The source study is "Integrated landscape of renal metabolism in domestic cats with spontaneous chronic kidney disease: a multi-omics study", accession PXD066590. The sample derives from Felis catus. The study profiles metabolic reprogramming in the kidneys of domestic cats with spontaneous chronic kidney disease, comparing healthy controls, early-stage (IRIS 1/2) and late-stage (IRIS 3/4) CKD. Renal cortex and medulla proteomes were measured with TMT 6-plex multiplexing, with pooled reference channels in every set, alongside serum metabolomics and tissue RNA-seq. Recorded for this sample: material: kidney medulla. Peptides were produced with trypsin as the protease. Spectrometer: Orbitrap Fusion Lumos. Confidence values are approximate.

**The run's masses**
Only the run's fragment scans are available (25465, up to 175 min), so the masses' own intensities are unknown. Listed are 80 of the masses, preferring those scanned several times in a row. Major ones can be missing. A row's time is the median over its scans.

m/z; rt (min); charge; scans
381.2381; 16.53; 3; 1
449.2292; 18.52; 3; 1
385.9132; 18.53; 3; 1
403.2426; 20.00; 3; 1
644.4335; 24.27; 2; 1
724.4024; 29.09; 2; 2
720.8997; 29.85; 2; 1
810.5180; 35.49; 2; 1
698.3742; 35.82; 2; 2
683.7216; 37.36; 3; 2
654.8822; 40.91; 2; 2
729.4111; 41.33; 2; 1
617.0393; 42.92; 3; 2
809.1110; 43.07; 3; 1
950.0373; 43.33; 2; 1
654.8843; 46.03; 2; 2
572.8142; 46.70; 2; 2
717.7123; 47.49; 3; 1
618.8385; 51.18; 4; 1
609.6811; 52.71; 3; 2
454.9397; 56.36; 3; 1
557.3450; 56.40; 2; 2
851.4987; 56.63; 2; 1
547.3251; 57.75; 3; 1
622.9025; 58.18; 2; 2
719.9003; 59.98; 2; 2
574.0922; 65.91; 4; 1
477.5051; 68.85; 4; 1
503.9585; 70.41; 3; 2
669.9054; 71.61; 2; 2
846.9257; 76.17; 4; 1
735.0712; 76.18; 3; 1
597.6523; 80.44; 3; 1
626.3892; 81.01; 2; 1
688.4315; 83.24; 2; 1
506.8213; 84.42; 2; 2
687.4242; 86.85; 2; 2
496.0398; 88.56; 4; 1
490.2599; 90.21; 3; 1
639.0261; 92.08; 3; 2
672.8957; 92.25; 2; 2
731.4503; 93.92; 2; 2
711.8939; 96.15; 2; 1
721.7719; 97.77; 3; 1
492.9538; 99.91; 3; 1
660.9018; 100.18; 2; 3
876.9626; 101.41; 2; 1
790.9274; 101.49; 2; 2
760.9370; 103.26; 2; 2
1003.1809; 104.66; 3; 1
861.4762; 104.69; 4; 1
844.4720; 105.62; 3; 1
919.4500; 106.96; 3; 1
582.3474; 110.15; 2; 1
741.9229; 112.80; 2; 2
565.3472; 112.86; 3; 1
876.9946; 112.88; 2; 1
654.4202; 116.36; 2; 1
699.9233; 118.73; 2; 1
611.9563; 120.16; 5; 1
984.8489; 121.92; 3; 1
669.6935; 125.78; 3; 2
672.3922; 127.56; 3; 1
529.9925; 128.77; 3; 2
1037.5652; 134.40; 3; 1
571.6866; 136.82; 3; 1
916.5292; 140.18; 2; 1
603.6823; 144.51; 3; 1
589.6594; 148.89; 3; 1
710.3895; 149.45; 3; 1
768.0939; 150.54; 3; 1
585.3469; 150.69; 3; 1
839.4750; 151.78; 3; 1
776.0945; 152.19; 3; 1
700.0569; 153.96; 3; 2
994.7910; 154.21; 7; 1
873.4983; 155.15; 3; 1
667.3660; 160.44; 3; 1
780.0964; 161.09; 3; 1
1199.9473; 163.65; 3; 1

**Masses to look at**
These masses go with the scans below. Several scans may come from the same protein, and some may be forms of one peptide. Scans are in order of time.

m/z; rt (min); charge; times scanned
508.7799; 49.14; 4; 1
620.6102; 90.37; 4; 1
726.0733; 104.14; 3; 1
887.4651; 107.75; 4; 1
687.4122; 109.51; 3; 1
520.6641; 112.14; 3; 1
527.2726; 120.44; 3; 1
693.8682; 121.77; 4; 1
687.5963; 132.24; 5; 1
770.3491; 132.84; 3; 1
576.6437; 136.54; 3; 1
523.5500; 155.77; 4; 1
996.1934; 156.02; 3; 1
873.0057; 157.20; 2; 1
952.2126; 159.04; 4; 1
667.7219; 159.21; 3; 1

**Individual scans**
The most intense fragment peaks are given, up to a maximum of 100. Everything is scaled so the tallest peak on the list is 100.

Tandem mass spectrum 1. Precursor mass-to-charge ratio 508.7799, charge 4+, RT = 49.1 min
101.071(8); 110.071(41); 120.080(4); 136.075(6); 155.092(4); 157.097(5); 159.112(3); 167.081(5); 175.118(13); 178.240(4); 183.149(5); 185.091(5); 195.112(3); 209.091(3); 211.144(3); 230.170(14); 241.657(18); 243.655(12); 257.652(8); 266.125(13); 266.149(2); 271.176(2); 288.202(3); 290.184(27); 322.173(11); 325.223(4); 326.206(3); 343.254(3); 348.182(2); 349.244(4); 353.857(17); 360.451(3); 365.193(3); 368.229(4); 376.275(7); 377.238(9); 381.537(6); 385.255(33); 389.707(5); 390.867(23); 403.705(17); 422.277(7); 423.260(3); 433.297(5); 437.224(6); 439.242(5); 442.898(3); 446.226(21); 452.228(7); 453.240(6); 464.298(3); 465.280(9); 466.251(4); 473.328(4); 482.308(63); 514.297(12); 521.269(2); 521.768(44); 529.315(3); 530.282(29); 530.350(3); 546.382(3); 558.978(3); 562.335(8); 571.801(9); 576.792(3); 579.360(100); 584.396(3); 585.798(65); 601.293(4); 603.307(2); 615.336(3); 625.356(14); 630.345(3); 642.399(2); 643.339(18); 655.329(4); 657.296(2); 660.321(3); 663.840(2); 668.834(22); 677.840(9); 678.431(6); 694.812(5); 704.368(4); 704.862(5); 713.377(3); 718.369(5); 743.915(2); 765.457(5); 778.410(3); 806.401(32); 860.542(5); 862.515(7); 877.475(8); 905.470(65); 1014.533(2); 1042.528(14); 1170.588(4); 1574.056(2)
Best match: (tmt)-FHEYVHQPSVPPPLR [near certain]
Explained peaks: [(101.07, "imm. Q"), (110.07, "imm. H"), (120.08, "imm. F"), (136.08, "imm. Y"), (157.10, "int(PS-CO)"), (167.08, "int(PS-H2O)"), (175.12, "y1+"), (183.15, "int(PL-CO)"), (185.09, "int(PS)"), (195.11, "int(PP)"), (211.14, "int(PL)"), (230.17, "tag ion"), (241.66, "y4++"), (257.65, "b2++"), (266.13, "int(HQ)"), (271.18, "y2-NH3+"), (288.20, "y2+"), (290.18, "y5++"), (322.17, "b3++"), (348.18, "b6+++"), (349.24, "a1+"), (365.19, "int(VHQ)"), (368.23, "y3-NH3+"), (377.24, "b1+"), (385.26, "y3+"), (390.87, "b7+++"), (403.71, "b4++"), (452.23, "b9+++"), (453.24, "b5++"), (464.30, "y4-H2O+"), (465.28, "y4-NH3+"), (482.31, "y4+"), (514.30, "b2+"), (521.77, "b6++"), (562.34, "y5-NH3+"), (576.79, "b7-H2O++"), (579.36, "y5+"), (585.80, "b7++"), (643.34, "b3+"), (668.83, "b9-H2O++"), (677.84, "b9++"), (678.43, "y6+"), (718.37, "b10-H2O++"), (765.46, "y7+"), (778.41, "a4+"), (806.40, "b4+"), (862.52, "y8+"), (877.48, "a5+"), (905.47, "b5+"), (1014.53, "a6+"), (1042.53, "b6+"), (1170.59, "b7+")]

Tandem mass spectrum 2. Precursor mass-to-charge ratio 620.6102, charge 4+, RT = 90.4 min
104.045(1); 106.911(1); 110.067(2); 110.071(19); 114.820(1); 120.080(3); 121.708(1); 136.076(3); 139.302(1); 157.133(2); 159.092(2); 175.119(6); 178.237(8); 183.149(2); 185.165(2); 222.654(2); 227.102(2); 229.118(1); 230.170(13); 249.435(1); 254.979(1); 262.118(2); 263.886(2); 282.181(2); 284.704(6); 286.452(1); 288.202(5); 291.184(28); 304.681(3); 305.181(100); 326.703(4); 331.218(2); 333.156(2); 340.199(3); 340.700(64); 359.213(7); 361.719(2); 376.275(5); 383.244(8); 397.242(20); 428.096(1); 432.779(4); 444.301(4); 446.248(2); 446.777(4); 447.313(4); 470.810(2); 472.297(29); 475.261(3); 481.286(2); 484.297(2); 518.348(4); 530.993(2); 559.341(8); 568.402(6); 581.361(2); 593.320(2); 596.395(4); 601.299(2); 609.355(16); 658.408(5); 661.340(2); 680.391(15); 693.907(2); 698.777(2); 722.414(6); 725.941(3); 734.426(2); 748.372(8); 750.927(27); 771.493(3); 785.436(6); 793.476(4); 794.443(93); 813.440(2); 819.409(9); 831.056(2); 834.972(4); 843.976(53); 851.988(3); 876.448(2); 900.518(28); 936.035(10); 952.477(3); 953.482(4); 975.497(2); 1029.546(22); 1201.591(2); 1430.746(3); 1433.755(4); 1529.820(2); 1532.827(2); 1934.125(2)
Best match: (tmt)-EIHALVSGGK(tmt)PLASWTAQR [near certain]
Explained peaks: [(110.07, "imm. H"), (159.09, "imm. W"), (175.12, "y1+"), (230.17, "tag ion"), (282.18, "int(PLA)"), (305.18, "b3++"), (331.22, "a1+"), (340.70, "b4++"), (359.21, "b1+"), (397.24, "b5++"), (444.30, "a2+"), (446.78, "b6++"), (472.30, "b2+"), (475.26, "y4+"), (481.29, "b7-H2O++"), (484.30, "b10+++"), (559.34, "int(SGGK(tmt))"), (568.40, "int(K(tmt)PL)"), (581.36, "a3+"), (609.36, "b3+"), (661.34, "y5+"), (680.39, "b4+"), (693.91, "y10++"), (722.41, "y11++"), (725.94, "b10++"), (748.37, "y6+"), (750.93, "y12++"), (785.44, "y13-H2O++"), (793.48, "b5+"), (794.44, "y13++"), (819.41, "y7+"), (834.97, "y14-H2O++"), (843.98, "y14++"), (900.52, "y15++"), (936.04, "y16++"), (1029.55, "y9+")]

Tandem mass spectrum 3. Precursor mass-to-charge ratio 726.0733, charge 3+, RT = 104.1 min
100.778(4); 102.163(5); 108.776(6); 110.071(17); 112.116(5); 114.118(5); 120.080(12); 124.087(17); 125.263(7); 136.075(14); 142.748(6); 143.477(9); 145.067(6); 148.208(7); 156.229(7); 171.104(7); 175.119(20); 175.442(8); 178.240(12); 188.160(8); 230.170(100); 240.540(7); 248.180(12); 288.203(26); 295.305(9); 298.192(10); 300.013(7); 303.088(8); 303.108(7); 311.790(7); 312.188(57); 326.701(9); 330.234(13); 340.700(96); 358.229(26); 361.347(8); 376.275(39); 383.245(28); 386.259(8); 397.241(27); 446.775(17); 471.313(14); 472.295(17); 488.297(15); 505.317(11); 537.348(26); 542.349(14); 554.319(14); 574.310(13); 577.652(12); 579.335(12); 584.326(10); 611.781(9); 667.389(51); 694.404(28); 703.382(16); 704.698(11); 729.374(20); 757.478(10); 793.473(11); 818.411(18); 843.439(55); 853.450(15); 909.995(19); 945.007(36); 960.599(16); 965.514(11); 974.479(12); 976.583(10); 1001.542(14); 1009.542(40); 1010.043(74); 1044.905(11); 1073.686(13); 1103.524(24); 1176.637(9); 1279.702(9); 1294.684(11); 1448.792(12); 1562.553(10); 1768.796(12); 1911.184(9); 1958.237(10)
Best match: (tmt)-QLAGEDMEISVK(tmt)ELR [near certain]
Explained peaks: [(175.12, "y1+"), (230.17, "tag ion"), (288.20, "y2+"), (330.23, "a1+"), (358.23, "b1+"), (471.31, "b2+"), (472.30, "y6-NH3++"), (537.35, "y7++"), (542.35, "b3+"), (667.39, "y9++"), (757.48, "y4-NH3+"), (843.44, "b6+"), (853.45, "y13++"), (910.00, "y14++"), (945.01, "b13++"), (960.60, "y6+"), (974.48, "b7+"), (1001.54, "b14++"), (1073.69, "y7+"), (1103.52, "b8+"), (1448.79, "y10+")]

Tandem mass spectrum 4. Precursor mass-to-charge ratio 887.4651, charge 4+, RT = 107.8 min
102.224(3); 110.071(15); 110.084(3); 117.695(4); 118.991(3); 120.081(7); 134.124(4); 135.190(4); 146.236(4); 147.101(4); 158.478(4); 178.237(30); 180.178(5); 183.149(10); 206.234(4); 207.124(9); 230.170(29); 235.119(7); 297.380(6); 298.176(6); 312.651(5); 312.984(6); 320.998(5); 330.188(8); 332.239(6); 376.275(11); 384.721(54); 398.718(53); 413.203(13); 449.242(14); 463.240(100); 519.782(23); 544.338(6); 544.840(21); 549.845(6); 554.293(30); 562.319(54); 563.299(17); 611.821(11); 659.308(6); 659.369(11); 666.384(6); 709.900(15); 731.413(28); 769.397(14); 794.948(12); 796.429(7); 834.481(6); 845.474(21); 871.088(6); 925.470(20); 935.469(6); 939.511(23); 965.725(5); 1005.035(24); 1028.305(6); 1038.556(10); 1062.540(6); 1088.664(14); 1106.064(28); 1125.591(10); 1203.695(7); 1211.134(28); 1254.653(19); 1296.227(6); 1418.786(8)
Best match: (tmt)-QGFPHEISPISDMTSTGLSQDK(tmt)PEEK(tmt) with an M+1 precursor [near certain]
Explained peaks: [(110.07, "imm. H"), (120.08, "imm. F"), (207.12, "int(PH-CO)"), (230.17, "tag ion"), (235.12, "int(PH)"), (298.18, "int(ISP)"), (376.28, "y1+"), (398.72, "b5++"), (413.20, "int(PISD)"), (463.24, "b6++"), (519.78, "b7++"), (544.84, "y5++"), (554.29, "b8-H2O++"), (562.32, "b3+"), (563.30, "b8++"), (611.82, "b9++"), (659.37, "b4+"), (666.38, "y7++"), (709.90, "y8++"), (731.41, "y4+"), (769.40, "b12++"), (794.95, "y10++"), (796.43, "b5+"), (845.47, "y11++"), (925.47, "b6+"), (939.51, "y13++"), (1005.04, "y14++"), (1038.56, "b7+"), (1062.54, "y15++"), (1088.66, "y5+"), (1106.06, "y16++"), (1125.59, "b8+"), (1203.70, "y6+"), (1211.13, "y18++"), (1254.65, "y19++"), (1418.79, "y8+")]

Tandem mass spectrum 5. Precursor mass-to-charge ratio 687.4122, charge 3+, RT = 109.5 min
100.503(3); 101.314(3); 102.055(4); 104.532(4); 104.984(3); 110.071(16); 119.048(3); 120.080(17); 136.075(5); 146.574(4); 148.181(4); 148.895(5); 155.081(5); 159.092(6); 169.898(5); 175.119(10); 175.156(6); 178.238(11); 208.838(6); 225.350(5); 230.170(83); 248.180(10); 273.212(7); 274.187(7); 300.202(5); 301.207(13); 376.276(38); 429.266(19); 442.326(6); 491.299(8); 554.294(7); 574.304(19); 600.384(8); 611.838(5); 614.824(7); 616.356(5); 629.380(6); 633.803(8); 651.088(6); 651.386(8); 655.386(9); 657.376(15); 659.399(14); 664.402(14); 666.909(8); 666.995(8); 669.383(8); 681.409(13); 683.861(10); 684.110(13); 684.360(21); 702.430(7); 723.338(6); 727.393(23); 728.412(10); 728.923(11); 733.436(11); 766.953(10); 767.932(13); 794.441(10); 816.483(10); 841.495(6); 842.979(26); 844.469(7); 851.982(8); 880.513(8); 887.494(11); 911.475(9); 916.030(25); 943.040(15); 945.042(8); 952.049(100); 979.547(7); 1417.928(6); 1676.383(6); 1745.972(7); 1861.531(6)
Best match: (tmt)-AQVEALK(tmt)EELDK(tmt) [near certain]
Explained peaks: [(102.06, "imm. E"), (230.17, "tag ion"), (273.21, "a1+"), (301.21, "b1+"), (376.28, "y1+"), (429.27, "b2+"), (491.30, "y2+"), (629.38, "a4+"), (657.38, "b4+"), (664.40, "b8++"), (666.91, "y7++"), (681.41, "p-H2O+++"), (702.43, "y8++"), (728.41, "b5+"), (728.92, "b9++"), (733.44, "y4+"), (766.95, "y9++"), (816.48, "y10++"), (841.50, "b6+"), (842.98, "b11++"), (880.51, "y11++")]

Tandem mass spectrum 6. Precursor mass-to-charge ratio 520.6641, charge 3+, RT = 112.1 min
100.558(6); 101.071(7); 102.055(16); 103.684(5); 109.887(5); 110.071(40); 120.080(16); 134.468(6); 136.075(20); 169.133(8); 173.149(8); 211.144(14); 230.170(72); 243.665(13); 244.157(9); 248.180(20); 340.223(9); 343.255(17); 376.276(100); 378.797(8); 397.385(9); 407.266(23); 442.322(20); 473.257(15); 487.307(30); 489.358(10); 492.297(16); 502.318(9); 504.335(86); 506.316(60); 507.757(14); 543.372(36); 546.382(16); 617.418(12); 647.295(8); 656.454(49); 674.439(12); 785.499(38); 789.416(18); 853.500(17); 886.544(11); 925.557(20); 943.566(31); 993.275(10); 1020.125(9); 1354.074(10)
Best match: (tmt)-LVTLETGIQK(tmt) [near certain]
Explained peaks: [(101.07, "imm. Q"), (102.06, "imm. E"), (230.17, "tag ion"), (244.16, "y2-NH3++"), (343.26, "b1+"), (376.28, "y1+"), (442.32, "b2+"), (487.31, "y2-NH3+"), (504.34, "y2+"), (543.37, "b3+"), (617.42, "y3+"), (656.45, "b4+"), (674.44, "y4+"), (785.50, "b5+"), (886.54, "b6+"), (925.56, "b7-H2O+"), (943.57, "b7+")]

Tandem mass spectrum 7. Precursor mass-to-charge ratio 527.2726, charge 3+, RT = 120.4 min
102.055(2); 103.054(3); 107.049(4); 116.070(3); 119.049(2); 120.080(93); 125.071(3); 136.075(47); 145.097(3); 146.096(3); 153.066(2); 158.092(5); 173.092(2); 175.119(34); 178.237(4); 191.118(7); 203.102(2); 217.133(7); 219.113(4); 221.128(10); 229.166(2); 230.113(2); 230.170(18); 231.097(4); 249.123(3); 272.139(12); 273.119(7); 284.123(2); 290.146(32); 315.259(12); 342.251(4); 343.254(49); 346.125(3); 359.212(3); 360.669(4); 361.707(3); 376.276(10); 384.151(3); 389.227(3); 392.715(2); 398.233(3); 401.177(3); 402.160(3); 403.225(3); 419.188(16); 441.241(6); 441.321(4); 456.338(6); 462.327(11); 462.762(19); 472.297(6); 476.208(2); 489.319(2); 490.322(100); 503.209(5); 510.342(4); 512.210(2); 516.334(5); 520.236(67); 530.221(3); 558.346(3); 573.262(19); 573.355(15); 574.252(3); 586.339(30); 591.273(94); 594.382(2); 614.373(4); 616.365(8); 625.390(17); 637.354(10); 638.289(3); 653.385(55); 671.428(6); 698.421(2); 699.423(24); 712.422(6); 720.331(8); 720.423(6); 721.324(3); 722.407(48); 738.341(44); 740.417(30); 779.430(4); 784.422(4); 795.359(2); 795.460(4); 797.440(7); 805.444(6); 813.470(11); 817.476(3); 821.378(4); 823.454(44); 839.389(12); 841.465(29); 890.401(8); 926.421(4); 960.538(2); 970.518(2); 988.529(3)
Best match: (tmt)-LFYSTFATEDR with an M+1 precursor [near certain]
Explained peaks: [(102.06, "imm. E"), (120.08, "imm. F"), (136.08, "imm. Y"), (145.10, "int(AT-CO)"), (158.09, "y1-NH3+"), (173.09, "int(AT)"), (175.12, "y1+"), (191.12, "int(FA-CO)"), (203.10, "int(TE-CO)"), (219.11, "int(FA)"), (221.13, "int(TF-CO)"), (230.17, "tag ion"), (231.10, "int(TE)"), (249.12, "int(TF)"), (273.12, "y2-NH3+"), (290.15, "y2+"), (315.26, "a1+"), (343.25, "b1+"), (346.13, "int(TED)"), (360.67, "y6-H2O++"), (401.18, "y3-H2O+"), (402.16, "y3-NH3+"), (419.19, "y3+"), (462.33, "a2+"), (490.32, "b2+"), (503.21, "y4-NH3+"), (520.24, "y4+"), (573.26, "y5-H2O+"), (574.25, "y5-NH3+"), (591.27, "y5+"), (625.39, "a3+"), (653.39, "b3+"), (712.42, "a4+"), (720.33, "y6-H2O+"), (722.41, "b4-H2O+"), (738.34, "y6+"), (740.42, "b4+"), (813.47, "a5+"), (821.38, "y7-H2O+"), (823.45, "b5-H2O+"), (839.39, "y7+"), (841.47, "b5+"), (926.42, "y8+"), (960.54, "a6+"), (970.52, "b6-H2O+"), (988.53, "b6+")]

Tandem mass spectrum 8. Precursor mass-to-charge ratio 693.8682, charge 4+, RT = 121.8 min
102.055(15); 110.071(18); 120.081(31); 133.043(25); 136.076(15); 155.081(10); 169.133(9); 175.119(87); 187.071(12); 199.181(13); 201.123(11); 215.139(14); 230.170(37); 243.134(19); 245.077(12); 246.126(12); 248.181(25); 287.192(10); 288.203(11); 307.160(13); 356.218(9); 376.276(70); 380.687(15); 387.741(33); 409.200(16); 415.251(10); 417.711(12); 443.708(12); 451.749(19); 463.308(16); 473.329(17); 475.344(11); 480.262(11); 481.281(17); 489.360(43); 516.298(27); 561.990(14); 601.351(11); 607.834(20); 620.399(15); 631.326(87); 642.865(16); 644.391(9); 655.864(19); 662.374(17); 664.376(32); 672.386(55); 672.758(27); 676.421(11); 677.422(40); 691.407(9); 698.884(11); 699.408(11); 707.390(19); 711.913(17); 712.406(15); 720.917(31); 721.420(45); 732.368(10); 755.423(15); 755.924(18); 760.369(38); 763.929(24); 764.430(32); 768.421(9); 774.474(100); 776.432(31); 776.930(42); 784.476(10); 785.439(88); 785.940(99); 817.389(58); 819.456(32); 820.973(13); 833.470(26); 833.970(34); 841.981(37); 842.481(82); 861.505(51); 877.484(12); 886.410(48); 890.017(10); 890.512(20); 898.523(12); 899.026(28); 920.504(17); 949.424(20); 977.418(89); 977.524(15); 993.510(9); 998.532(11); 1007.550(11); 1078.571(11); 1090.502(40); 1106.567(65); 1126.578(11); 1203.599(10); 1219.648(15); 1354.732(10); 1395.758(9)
Best match: (tmt)-GAGTDEGC(cam)LIEILASRTPEEIRR [near certain]
Explained peaks: [(102.06, "imm. E"), (133.04, "imm. C(cam)"), (175.12, "y1+"), (230.17, "tag ion"), (287.19, "b1+"), (356.22, "int(LIE)"), (415.25, "b3+"), (516.30, "b4+"), (607.83, "y10++"), (631.33, "b5+"), (655.86, "y11-NH3++"), (664.38, "y11++"), (711.91, "y12-H2O++"), (712.41, "y12-NH3++"), (720.92, "y12++"), (721.42, "y12++ iso1"), (732.37, "a6+"), (760.37, "b6+"), (776.43, "y13-H2O++"), (776.93, "y13-NH3++"), (785.44, "y13++"), (785.94, "y13++ iso1"), (817.39, "b7+"), (833.47, "y14-NH3++"), (833.97, "y14-NH3++ iso1"), (841.98, "y14++"), (890.02, "y15-NH3++"), (890.51, "y15-NH3++ iso1"), (898.52, "y15++"), (949.42, "a8+"), (977.42, "b8+"), (998.53, "y17-NH3++"), (1090.50, "b9+"), (1203.60, "b10+")]
Looks chimeric with: (tmt)-VTNGAFTGEISPGMIK(tmt) (3+, m/z 694.06): y1+ 376.28, y2+ 489.36, b4+ 601.35, y3+ 620.40, b5+ 672.39, y4+ 677.42, y5+ 774.47, b6+ 819.46, y6+ 861.51, b7+ 920.50, b8+ 977.52, b9+ 1106.57, b10+ 1219.65

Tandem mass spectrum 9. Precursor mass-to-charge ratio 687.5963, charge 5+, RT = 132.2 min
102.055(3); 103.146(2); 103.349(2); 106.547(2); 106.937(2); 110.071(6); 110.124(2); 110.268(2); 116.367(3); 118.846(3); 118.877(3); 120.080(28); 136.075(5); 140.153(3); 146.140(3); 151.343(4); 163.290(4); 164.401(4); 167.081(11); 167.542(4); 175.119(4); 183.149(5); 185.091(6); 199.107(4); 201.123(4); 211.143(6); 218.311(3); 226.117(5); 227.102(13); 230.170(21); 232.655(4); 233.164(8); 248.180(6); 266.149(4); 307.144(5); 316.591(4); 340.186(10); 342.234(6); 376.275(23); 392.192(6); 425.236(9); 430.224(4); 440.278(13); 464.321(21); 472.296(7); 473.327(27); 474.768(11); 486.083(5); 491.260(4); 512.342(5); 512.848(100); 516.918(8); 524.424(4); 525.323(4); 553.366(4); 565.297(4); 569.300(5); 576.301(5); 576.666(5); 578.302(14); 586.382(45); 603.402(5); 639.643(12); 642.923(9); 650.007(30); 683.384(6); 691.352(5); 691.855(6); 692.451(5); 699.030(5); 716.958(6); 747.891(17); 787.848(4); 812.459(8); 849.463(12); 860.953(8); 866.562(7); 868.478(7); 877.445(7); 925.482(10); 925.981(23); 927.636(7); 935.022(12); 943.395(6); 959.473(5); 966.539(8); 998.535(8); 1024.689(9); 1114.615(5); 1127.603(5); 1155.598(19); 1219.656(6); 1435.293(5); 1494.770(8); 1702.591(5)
Best match: TGEGPK(tmt)C(cam)PVPEIPGAPSVFIFPPK(tmt)PK(tmt) [very likely]
Explained peaks: [(102.06, "imm. E"), (120.08, "imm. F"), (167.08, "int(PS-H2O)"), (183.15, "int(IP-CO)"), (185.09, "int(PS)"), (199.11, "int(PE-CO)"), (211.14, "int(IP)"), (226.12, "int(PGA)"), (227.10, "int(PE)"), (230.17, "tag ion"), (340.19, "int(PEI)"), (342.23, "y5+++"), (376.28, "y1+"), (464.32, "y4++"), (473.33, "y2+"), (512.85, "y5++"), (565.30, "int(PEIPGA)"), (569.30, "b9-H2O++"), (578.30, "b9++"), (586.38, "y6++"), (642.92, "y7++"), (691.35, "b11++"), (691.86, "b11++ iso1"), (747.89, "b12++"), (927.64, "y4+"), (959.47, "b7+"), (1024.69, "y5+"), (1127.60, "a9+"), (1155.60, "b9+"), (1494.77, "b12+")]

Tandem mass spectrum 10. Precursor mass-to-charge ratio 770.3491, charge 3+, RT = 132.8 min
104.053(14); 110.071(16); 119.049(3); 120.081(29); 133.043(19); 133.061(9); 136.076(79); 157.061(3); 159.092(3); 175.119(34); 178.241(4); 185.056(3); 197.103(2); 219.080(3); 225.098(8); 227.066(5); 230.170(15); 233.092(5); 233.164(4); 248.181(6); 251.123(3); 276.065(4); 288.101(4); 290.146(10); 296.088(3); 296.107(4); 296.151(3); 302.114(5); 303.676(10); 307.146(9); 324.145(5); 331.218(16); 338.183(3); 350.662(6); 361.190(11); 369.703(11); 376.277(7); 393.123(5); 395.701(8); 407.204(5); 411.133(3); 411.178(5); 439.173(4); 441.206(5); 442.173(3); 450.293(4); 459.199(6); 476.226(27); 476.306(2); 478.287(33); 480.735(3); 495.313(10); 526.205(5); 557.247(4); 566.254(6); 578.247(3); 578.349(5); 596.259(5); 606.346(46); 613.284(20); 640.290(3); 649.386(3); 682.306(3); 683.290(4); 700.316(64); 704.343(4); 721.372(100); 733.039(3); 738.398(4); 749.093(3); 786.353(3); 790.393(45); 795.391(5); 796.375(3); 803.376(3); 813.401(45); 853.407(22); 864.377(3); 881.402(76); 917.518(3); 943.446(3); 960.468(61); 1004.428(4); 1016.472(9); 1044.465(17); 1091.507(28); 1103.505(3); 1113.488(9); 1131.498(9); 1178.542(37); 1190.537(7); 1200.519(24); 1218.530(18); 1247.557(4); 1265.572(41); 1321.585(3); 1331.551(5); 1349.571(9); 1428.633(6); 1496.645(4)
Best match: (tmt)-TFQDC(cam)YSSMFLSHWDR [near certain]
Explained peaks: [(104.05, "imm. M"), (110.07, "imm. H"), (120.08, "imm. F"), (133.04, "imm. C(cam)"), (136.08, "imm. Y"), (159.09, "imm. W"), (175.12, "y1+"), (197.10, "int(SH-CO)"), (219.08, "int(SM)"), (225.10, "int(SH)"), (230.17, "tag ion"), (276.07, "int(DC(cam))"), (290.15, "y2+"), (296.15, "int(HW-CO)"), (302.11, "int(WD)"), (307.15, "y4++"), (324.15, "int(HW)"), (331.22, "b1+"), (338.18, "int(LSH)"), (350.66, "y5++"), (393.12, "int(C(cam)YS-H2O)"), (407.20, "y6++"), (411.13, "int(C(cam)YS)"), (411.18, "int(SHW)"), (439.17, "int(HWD)"), (450.29, "a2+"), (459.20, "y3-NH3+"), (476.23, "y3+"), (478.29, "b2+"), (480.74, "y7++"), (526.21, "int(SHWD)"), (578.35, "a3+"), (596.26, "y4-NH3+"), (606.35, "b3+"), (613.28, "y4+"), (682.31, "y5-H2O+"), (683.29, "y5-NH3+"), (700.32, "y5+"), (704.34, "b4-NH3+"), (721.37, "b4+"), (795.39, "y6-H2O+"), (796.38, "y6-NH3+"), (813.40, "y6+"), (853.41, "a5+"), (864.38, "b5-NH3+"), (881.40, "b5+"), (943.45, "y7-NH3+"), (960.47, "y7+"), (1016.47, "a6+"), (1044.47, "b6+"), (1091.51, "y8+"), (1103.51, "a7+"), (1113.49, "b7-H2O+"), (1131.50, "b7+"), (1178.54, "y9+"), (1190.54, "a8+"), (1200.52, "b8-H2O+"), (1218.53, "b8+"), (1247.56, "y10-H2O+"), (1265.57, "y10+"), (1331.55, "b9-H2O+"), (1349.57, "b9+"), (1428.63, "y11+"), (1496.65, "b10+")]

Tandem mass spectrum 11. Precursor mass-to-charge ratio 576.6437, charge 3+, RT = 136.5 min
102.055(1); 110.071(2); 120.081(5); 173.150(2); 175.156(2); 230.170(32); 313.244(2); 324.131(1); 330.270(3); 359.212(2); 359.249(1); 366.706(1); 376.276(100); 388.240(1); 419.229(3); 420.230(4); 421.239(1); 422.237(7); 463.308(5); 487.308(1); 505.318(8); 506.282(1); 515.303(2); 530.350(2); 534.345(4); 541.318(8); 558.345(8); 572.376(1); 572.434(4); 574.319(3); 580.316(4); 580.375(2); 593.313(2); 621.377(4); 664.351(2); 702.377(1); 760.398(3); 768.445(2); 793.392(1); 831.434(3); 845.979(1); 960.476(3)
Best match: (tmt)-ASWWAEFSASK(tmt) [near certain]
Explained peaks: [(102.06, "imm. E"), (120.08, "imm. F"), (230.17, "tag ion"), (359.25, "y1-NH3+"), (376.28, "y1+"), (388.24, "b2+"), (463.31, "y2+"), (534.35, "y3+"), (574.32, "b3+"), (621.38, "y4+"), (760.40, "b4+"), (768.45, "y5+"), (831.43, "b5+"), (960.48, "b6+")]

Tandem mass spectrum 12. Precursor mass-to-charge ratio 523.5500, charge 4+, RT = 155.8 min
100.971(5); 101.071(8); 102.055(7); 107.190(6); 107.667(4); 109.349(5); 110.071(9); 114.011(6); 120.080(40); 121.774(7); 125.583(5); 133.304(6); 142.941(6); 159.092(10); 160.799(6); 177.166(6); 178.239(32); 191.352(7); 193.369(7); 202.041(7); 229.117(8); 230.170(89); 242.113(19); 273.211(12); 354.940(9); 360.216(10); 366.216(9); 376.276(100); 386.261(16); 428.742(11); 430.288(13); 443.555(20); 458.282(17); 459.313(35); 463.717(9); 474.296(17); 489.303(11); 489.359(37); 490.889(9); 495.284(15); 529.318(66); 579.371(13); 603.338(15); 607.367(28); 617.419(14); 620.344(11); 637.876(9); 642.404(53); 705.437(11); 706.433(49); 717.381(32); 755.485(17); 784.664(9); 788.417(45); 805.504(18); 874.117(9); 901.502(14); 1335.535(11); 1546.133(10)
Best match: (tmt)-MIENAILDLC(cam)AQLK(tmt) with an M+1 precursor [near certain]
Explained peaks: [(101.07, "imm. Q"), (102.06, "imm. E"), (230.17, "tag ion"), (376.28, "y1+"), (474.30, "b2+"), (489.36, "y2+"), (603.34, "b3+"), (617.42, "y3+"), (717.38, "b4+"), (788.42, "b5+"), (901.50, "b6+")]

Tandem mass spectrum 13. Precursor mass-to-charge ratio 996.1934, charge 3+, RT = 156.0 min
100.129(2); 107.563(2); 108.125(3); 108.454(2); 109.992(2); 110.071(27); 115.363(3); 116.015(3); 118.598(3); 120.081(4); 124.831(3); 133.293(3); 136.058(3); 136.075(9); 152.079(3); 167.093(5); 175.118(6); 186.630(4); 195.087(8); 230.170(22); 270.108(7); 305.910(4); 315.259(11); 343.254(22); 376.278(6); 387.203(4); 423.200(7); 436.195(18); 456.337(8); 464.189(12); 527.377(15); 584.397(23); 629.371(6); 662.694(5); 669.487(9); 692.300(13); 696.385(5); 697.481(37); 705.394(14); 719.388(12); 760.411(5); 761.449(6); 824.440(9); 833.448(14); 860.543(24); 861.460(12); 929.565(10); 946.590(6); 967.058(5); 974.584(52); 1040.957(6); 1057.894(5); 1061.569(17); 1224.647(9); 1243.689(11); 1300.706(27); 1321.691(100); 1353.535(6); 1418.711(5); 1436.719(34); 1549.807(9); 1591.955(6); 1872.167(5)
Best match: (tmt)-ILAGLYNPGDGHIDPYSLTMALAAGAR [near certain]
Explained peaks: [(110.07, "imm. H"), (136.08, "imm. Y"), (167.09, "int(GH-CO)"), (175.12, "y1+"), (195.09, "int(GH)"), (230.17, "tag ion"), (270.11, "int(PGD)"), (315.26, "a1+"), (343.25, "b1+"), (387.20, "int(MALA)"), (423.20, "int(DGHI)"), (456.34, "b2+"), (464.19, "int(PGDGH)"), (527.38, "b3+"), (584.40, "b4+"), (629.37, "y7+"), (669.49, "a5+"), (697.48, "b5+"), (719.39, "b12++"), (760.41, "y8+"), (824.44, "b14-H2O++"), (833.45, "b14++"), (860.54, "b6+"), (861.46, "y9+"), (946.59, "a7+"), (974.58, "b7+"), (1061.57, "y11+"), (1224.65, "y12+"), (1243.69, "b10+"), (1300.71, "b11+"), (1321.69, "y13+"), (1418.71, "y14-H2O+"), (1436.72, "y14+"), (1549.81, "y15+")]

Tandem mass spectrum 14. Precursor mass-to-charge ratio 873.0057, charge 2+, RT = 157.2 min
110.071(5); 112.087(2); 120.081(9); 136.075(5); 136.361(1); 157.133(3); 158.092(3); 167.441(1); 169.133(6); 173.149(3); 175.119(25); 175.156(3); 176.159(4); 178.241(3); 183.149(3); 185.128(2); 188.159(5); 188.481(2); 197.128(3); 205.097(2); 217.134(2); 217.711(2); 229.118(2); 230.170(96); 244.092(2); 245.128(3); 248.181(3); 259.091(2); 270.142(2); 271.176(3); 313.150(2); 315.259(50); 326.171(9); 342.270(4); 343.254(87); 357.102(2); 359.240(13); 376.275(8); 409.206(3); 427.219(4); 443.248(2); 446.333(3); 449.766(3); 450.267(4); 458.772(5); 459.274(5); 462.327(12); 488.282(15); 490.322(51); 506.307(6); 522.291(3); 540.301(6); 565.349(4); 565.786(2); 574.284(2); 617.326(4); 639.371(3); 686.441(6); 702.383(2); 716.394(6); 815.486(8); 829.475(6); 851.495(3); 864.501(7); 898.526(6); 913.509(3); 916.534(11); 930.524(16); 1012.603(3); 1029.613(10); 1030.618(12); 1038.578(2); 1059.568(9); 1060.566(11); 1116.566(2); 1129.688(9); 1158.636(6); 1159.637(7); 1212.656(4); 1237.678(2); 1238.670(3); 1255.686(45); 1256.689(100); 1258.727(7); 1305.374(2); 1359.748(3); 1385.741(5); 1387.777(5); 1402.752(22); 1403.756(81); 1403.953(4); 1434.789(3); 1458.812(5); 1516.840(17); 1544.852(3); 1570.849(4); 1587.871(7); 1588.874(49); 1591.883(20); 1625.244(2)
Best match: (tmt)-IFPVETLVEEAIR [near certain]
Explained peaks: [(112.09, "imm. R-NH3"), (120.08, "imm. F"), (157.13, "int(AI-CO)"), (158.09, "y1-NH3+"), (169.13, "int(PV-CO)"), (175.12, "y1+"), (185.13, "int(AI)"), (197.13, "int(PV)"), (217.13, "int(FP-CO)"), (229.12, "int(VE)"), (230.17, "tag ion"), (245.13, "int(FP)"), (259.09, "int(EE)"), (271.18, "y2-NH3+"), (315.26, "a1+"), (326.17, "int(PVE)"), (343.25, "b1+"), (359.24, "y3+"), (427.22, "int(PVET)"), (443.25, "int(VETL)"), (462.33, "a2+"), (488.28, "y4+"), (490.32, "b2+"), (540.30, "int(PVETL)"), (617.33, "y5+"), (639.37, "int(PVETLV)"), (686.44, "b4+"), (716.39, "y6+"), (815.49, "b5+"), (829.48, "y7+"), (898.53, "b6-H2O+"), (916.53, "b6+"), (930.52, "y8+"), (1029.61, "b7+"), (1030.62, "b7+ iso1"), (1059.57, "y9+"), (1060.57, "y9+ iso1"), (1158.64, "y10+"), (1159.64, "y10+ iso1"), (1237.68, "y11-H2O+"), (1238.67, "y11-NH3+"), (1255.69, "y11+"), (1385.74, "y12-NH3+"), (1402.75, "y12+")]

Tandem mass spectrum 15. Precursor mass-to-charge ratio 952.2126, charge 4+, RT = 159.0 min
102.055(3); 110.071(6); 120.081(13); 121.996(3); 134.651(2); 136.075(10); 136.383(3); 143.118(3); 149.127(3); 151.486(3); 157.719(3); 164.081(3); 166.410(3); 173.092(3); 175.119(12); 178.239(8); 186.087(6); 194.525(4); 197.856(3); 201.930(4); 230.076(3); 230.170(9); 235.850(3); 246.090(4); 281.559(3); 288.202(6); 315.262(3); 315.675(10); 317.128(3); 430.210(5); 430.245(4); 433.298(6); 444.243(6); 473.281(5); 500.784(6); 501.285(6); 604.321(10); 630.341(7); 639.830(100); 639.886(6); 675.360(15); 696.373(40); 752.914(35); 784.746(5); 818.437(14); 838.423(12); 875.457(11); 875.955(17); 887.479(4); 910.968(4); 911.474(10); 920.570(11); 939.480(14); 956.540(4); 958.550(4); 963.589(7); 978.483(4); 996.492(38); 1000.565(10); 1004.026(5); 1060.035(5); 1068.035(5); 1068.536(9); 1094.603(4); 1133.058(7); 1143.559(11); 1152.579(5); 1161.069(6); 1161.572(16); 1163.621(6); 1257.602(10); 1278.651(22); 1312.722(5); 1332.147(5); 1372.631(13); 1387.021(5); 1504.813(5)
Best match: (tmt)-REDSVALYDIIMNAGQEEGIDNFGTYAMNALR [near certain]
Explained peaks: [(102.06, "imm. E"), (120.08, "imm. F"), (136.08, "imm. Y"), (175.12, "y1+"), (186.09, "int(NA)"), (230.08, "int(DN)"), (230.17, "tag ion"), (246.09, "int(MN)"), (288.20, "y2+"), (315.68, "b3++"), (317.13, "int(MNA)"), (430.21, "int(IMNA)"), (444.24, "b6++"), (473.28, "y4+"), (500.78, "b7++"), (501.29, "b7++ iso1"), (604.32, "y5+"), (630.34, "b3+"), (639.83, "b9++"), (675.36, "y6+"), (696.37, "b10++"), (752.91, "b11++"), (818.44, "b12++"), (838.42, "y7+"), (875.46, "b13++"), (875.96, "b13++ iso1"), (887.48, "b6+"), (910.97, "b14++"), (939.48, "y8+"), (978.48, "y9-H2O+"), (996.49, "y9+"), (1000.57, "b7+"), (1068.04, "b17++"), (1068.54, "b17++ iso1"), (1143.56, "y10+"), (1161.07, "b19++"), (1163.62, "b8+"), (1257.60, "y11+"), (1278.65, "b9+"), (1332.15, "b22++"), (1372.63, "y12+"), (1504.81, "b11+")]

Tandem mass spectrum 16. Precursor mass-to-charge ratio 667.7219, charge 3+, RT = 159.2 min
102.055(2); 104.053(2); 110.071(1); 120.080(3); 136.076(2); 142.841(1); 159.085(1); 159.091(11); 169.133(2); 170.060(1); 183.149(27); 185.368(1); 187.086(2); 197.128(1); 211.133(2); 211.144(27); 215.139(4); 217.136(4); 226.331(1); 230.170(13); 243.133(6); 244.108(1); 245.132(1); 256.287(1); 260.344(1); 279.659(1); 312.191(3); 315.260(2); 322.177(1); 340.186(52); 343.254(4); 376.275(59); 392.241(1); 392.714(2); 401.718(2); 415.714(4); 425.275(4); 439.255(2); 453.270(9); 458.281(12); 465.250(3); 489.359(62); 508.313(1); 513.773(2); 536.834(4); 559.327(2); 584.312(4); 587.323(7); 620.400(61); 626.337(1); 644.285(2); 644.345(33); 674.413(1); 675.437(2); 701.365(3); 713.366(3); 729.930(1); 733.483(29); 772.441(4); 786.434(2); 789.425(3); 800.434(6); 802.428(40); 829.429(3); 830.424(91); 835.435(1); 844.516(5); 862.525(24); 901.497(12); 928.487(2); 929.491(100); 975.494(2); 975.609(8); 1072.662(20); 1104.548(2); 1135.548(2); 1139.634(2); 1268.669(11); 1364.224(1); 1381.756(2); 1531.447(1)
Best match: (tmt)-LDEGWVPLEIMIK(tmt) [near certain]
Explained peaks: [(102.06, "imm. E"), (104.05, "imm. M"), (159.09, "imm. W"), (169.13, "int(VP-CO)"), (183.15, "int(PL-CO)"), (197.13, "int(VP)"), (211.14, "int(PL)"), (215.14, "int(LE-CO)"), (217.14, "int(IM-CO)"), (230.17, "tag ion"), (243.13, "int(LE)"), (244.11, "int(GW)"), (245.13, "int(IM)"), (315.26, "a1+"), (322.18, "int(PLE-H2O)"), (340.19, "int(PLE)"), (343.25, "b1+"), (376.28, "y1+"), (439.26, "int(VPLE)"), (453.27, "int(PLEI)"), (458.28, "b2+"), (489.36, "y2+"), (536.83, "y7++"), (559.33, "a3+"), (584.31, "int(PLEIM)"), (587.32, "b3+"), (620.40, "y3+"), (626.34, "b4-H2O+"), (644.35, "b4+"), (733.48, "y4+"), (772.44, "y11++"), (802.43, "a5+"), (830.42, "b5+"), (844.52, "y5-H2O+"), (862.53, "y5+"), (901.50, "a6+"), (929.49, "b6+"), (975.61, "y6+"), (1072.66, "y7+"), (1139.63, "b8+"), (1268.67, "b9+"), (1381.76, "b10+")]

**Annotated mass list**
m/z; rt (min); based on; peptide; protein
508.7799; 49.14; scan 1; (tmt)-FHEYVHQPSVPPPLR; ACOX3
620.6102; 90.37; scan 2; (tmt)-EIHALVSGGK(tmt)PLASWTAQR; ACOX3
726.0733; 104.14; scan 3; (tmt)-QLAGEDMEISVK(tmt)ELR; IARS1
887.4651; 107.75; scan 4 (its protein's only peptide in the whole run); (tmt)-QGFPHEISPISDMTSTGLSQDK(tmt)PEEK(tmt) with an M+1 precursor; MAP1B (rests on one peptide)
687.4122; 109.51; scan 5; (tmt)-AQVEALK(tmt)EELDK(tmt); Myosin VB (A0ABI7YAT4)
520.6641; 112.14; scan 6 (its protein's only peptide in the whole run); (tmt)-LVTLETGIQK(tmt); PHLDB1 (rests on one peptide)
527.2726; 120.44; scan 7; (tmt)-LFYSTFATEDR with an M+1 precursor; Enoyl-CoA hydratase, mitochondrial (A0ABI7X9J1)
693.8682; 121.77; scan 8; (tmt)-GAGTDEGC(cam)LIEILASRTPEEIRR; ANXA5
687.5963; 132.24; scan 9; TGEGPK(tmt)C(cam)PVPEIPGAPSVFIFPPK(tmt)PK(tmt); IgG constant region (A0A291NHE9)
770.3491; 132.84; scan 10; (tmt)-TFQDC(cam)YSSMFLSHWDR; Enoyl-CoA hydratase, mitochondrial (A0ABI7X9J1)
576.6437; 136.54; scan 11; (tmt)-ASWWAEFSASK(tmt); ACOX3
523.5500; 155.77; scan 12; (tmt)-MIENAILDLC(cam)AQLK(tmt) with an M+1 precursor; ACOX3
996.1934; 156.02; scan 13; (tmt)-ILAGLYNPGDGHIDPYSLTMALAAGAR; DMGDH
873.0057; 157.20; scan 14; (tmt)-IFPVETLVEEAIR; Enoyl-CoA hydratase, mitochondrial (A0ABI7X9J1)
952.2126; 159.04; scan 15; (tmt)-REDSVALYDIIMNAGQEEGIDNFGTYAMNALR; DMGDH
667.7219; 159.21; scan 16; (tmt)-LDEGWVPLEIMIK(tmt); SSB

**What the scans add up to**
- Scans 1, 2, 11 and 12: 4 peptides of Acyl-coenzyme A oxidase (ACOX3, A0ABI7Z2U2). These scans cover residues 399-417, 571-585, 621-634 and 680-690 of its 700 residues.
- Scans 7, 10 and 14: 3 peptides of Enoyl-CoA hydratase, mitochondrial (A0ABI7X9J1). These scans cover residues 331-346, 436-448 and 486-496 of its 514 residues.
- Scans 13 and 15: 2 peptides of Dimethylglycine dehydrogenase (DMGDH, A0ABI7YBQ1). These scans cover residues 179-205 and 686-717 of its 864 residues.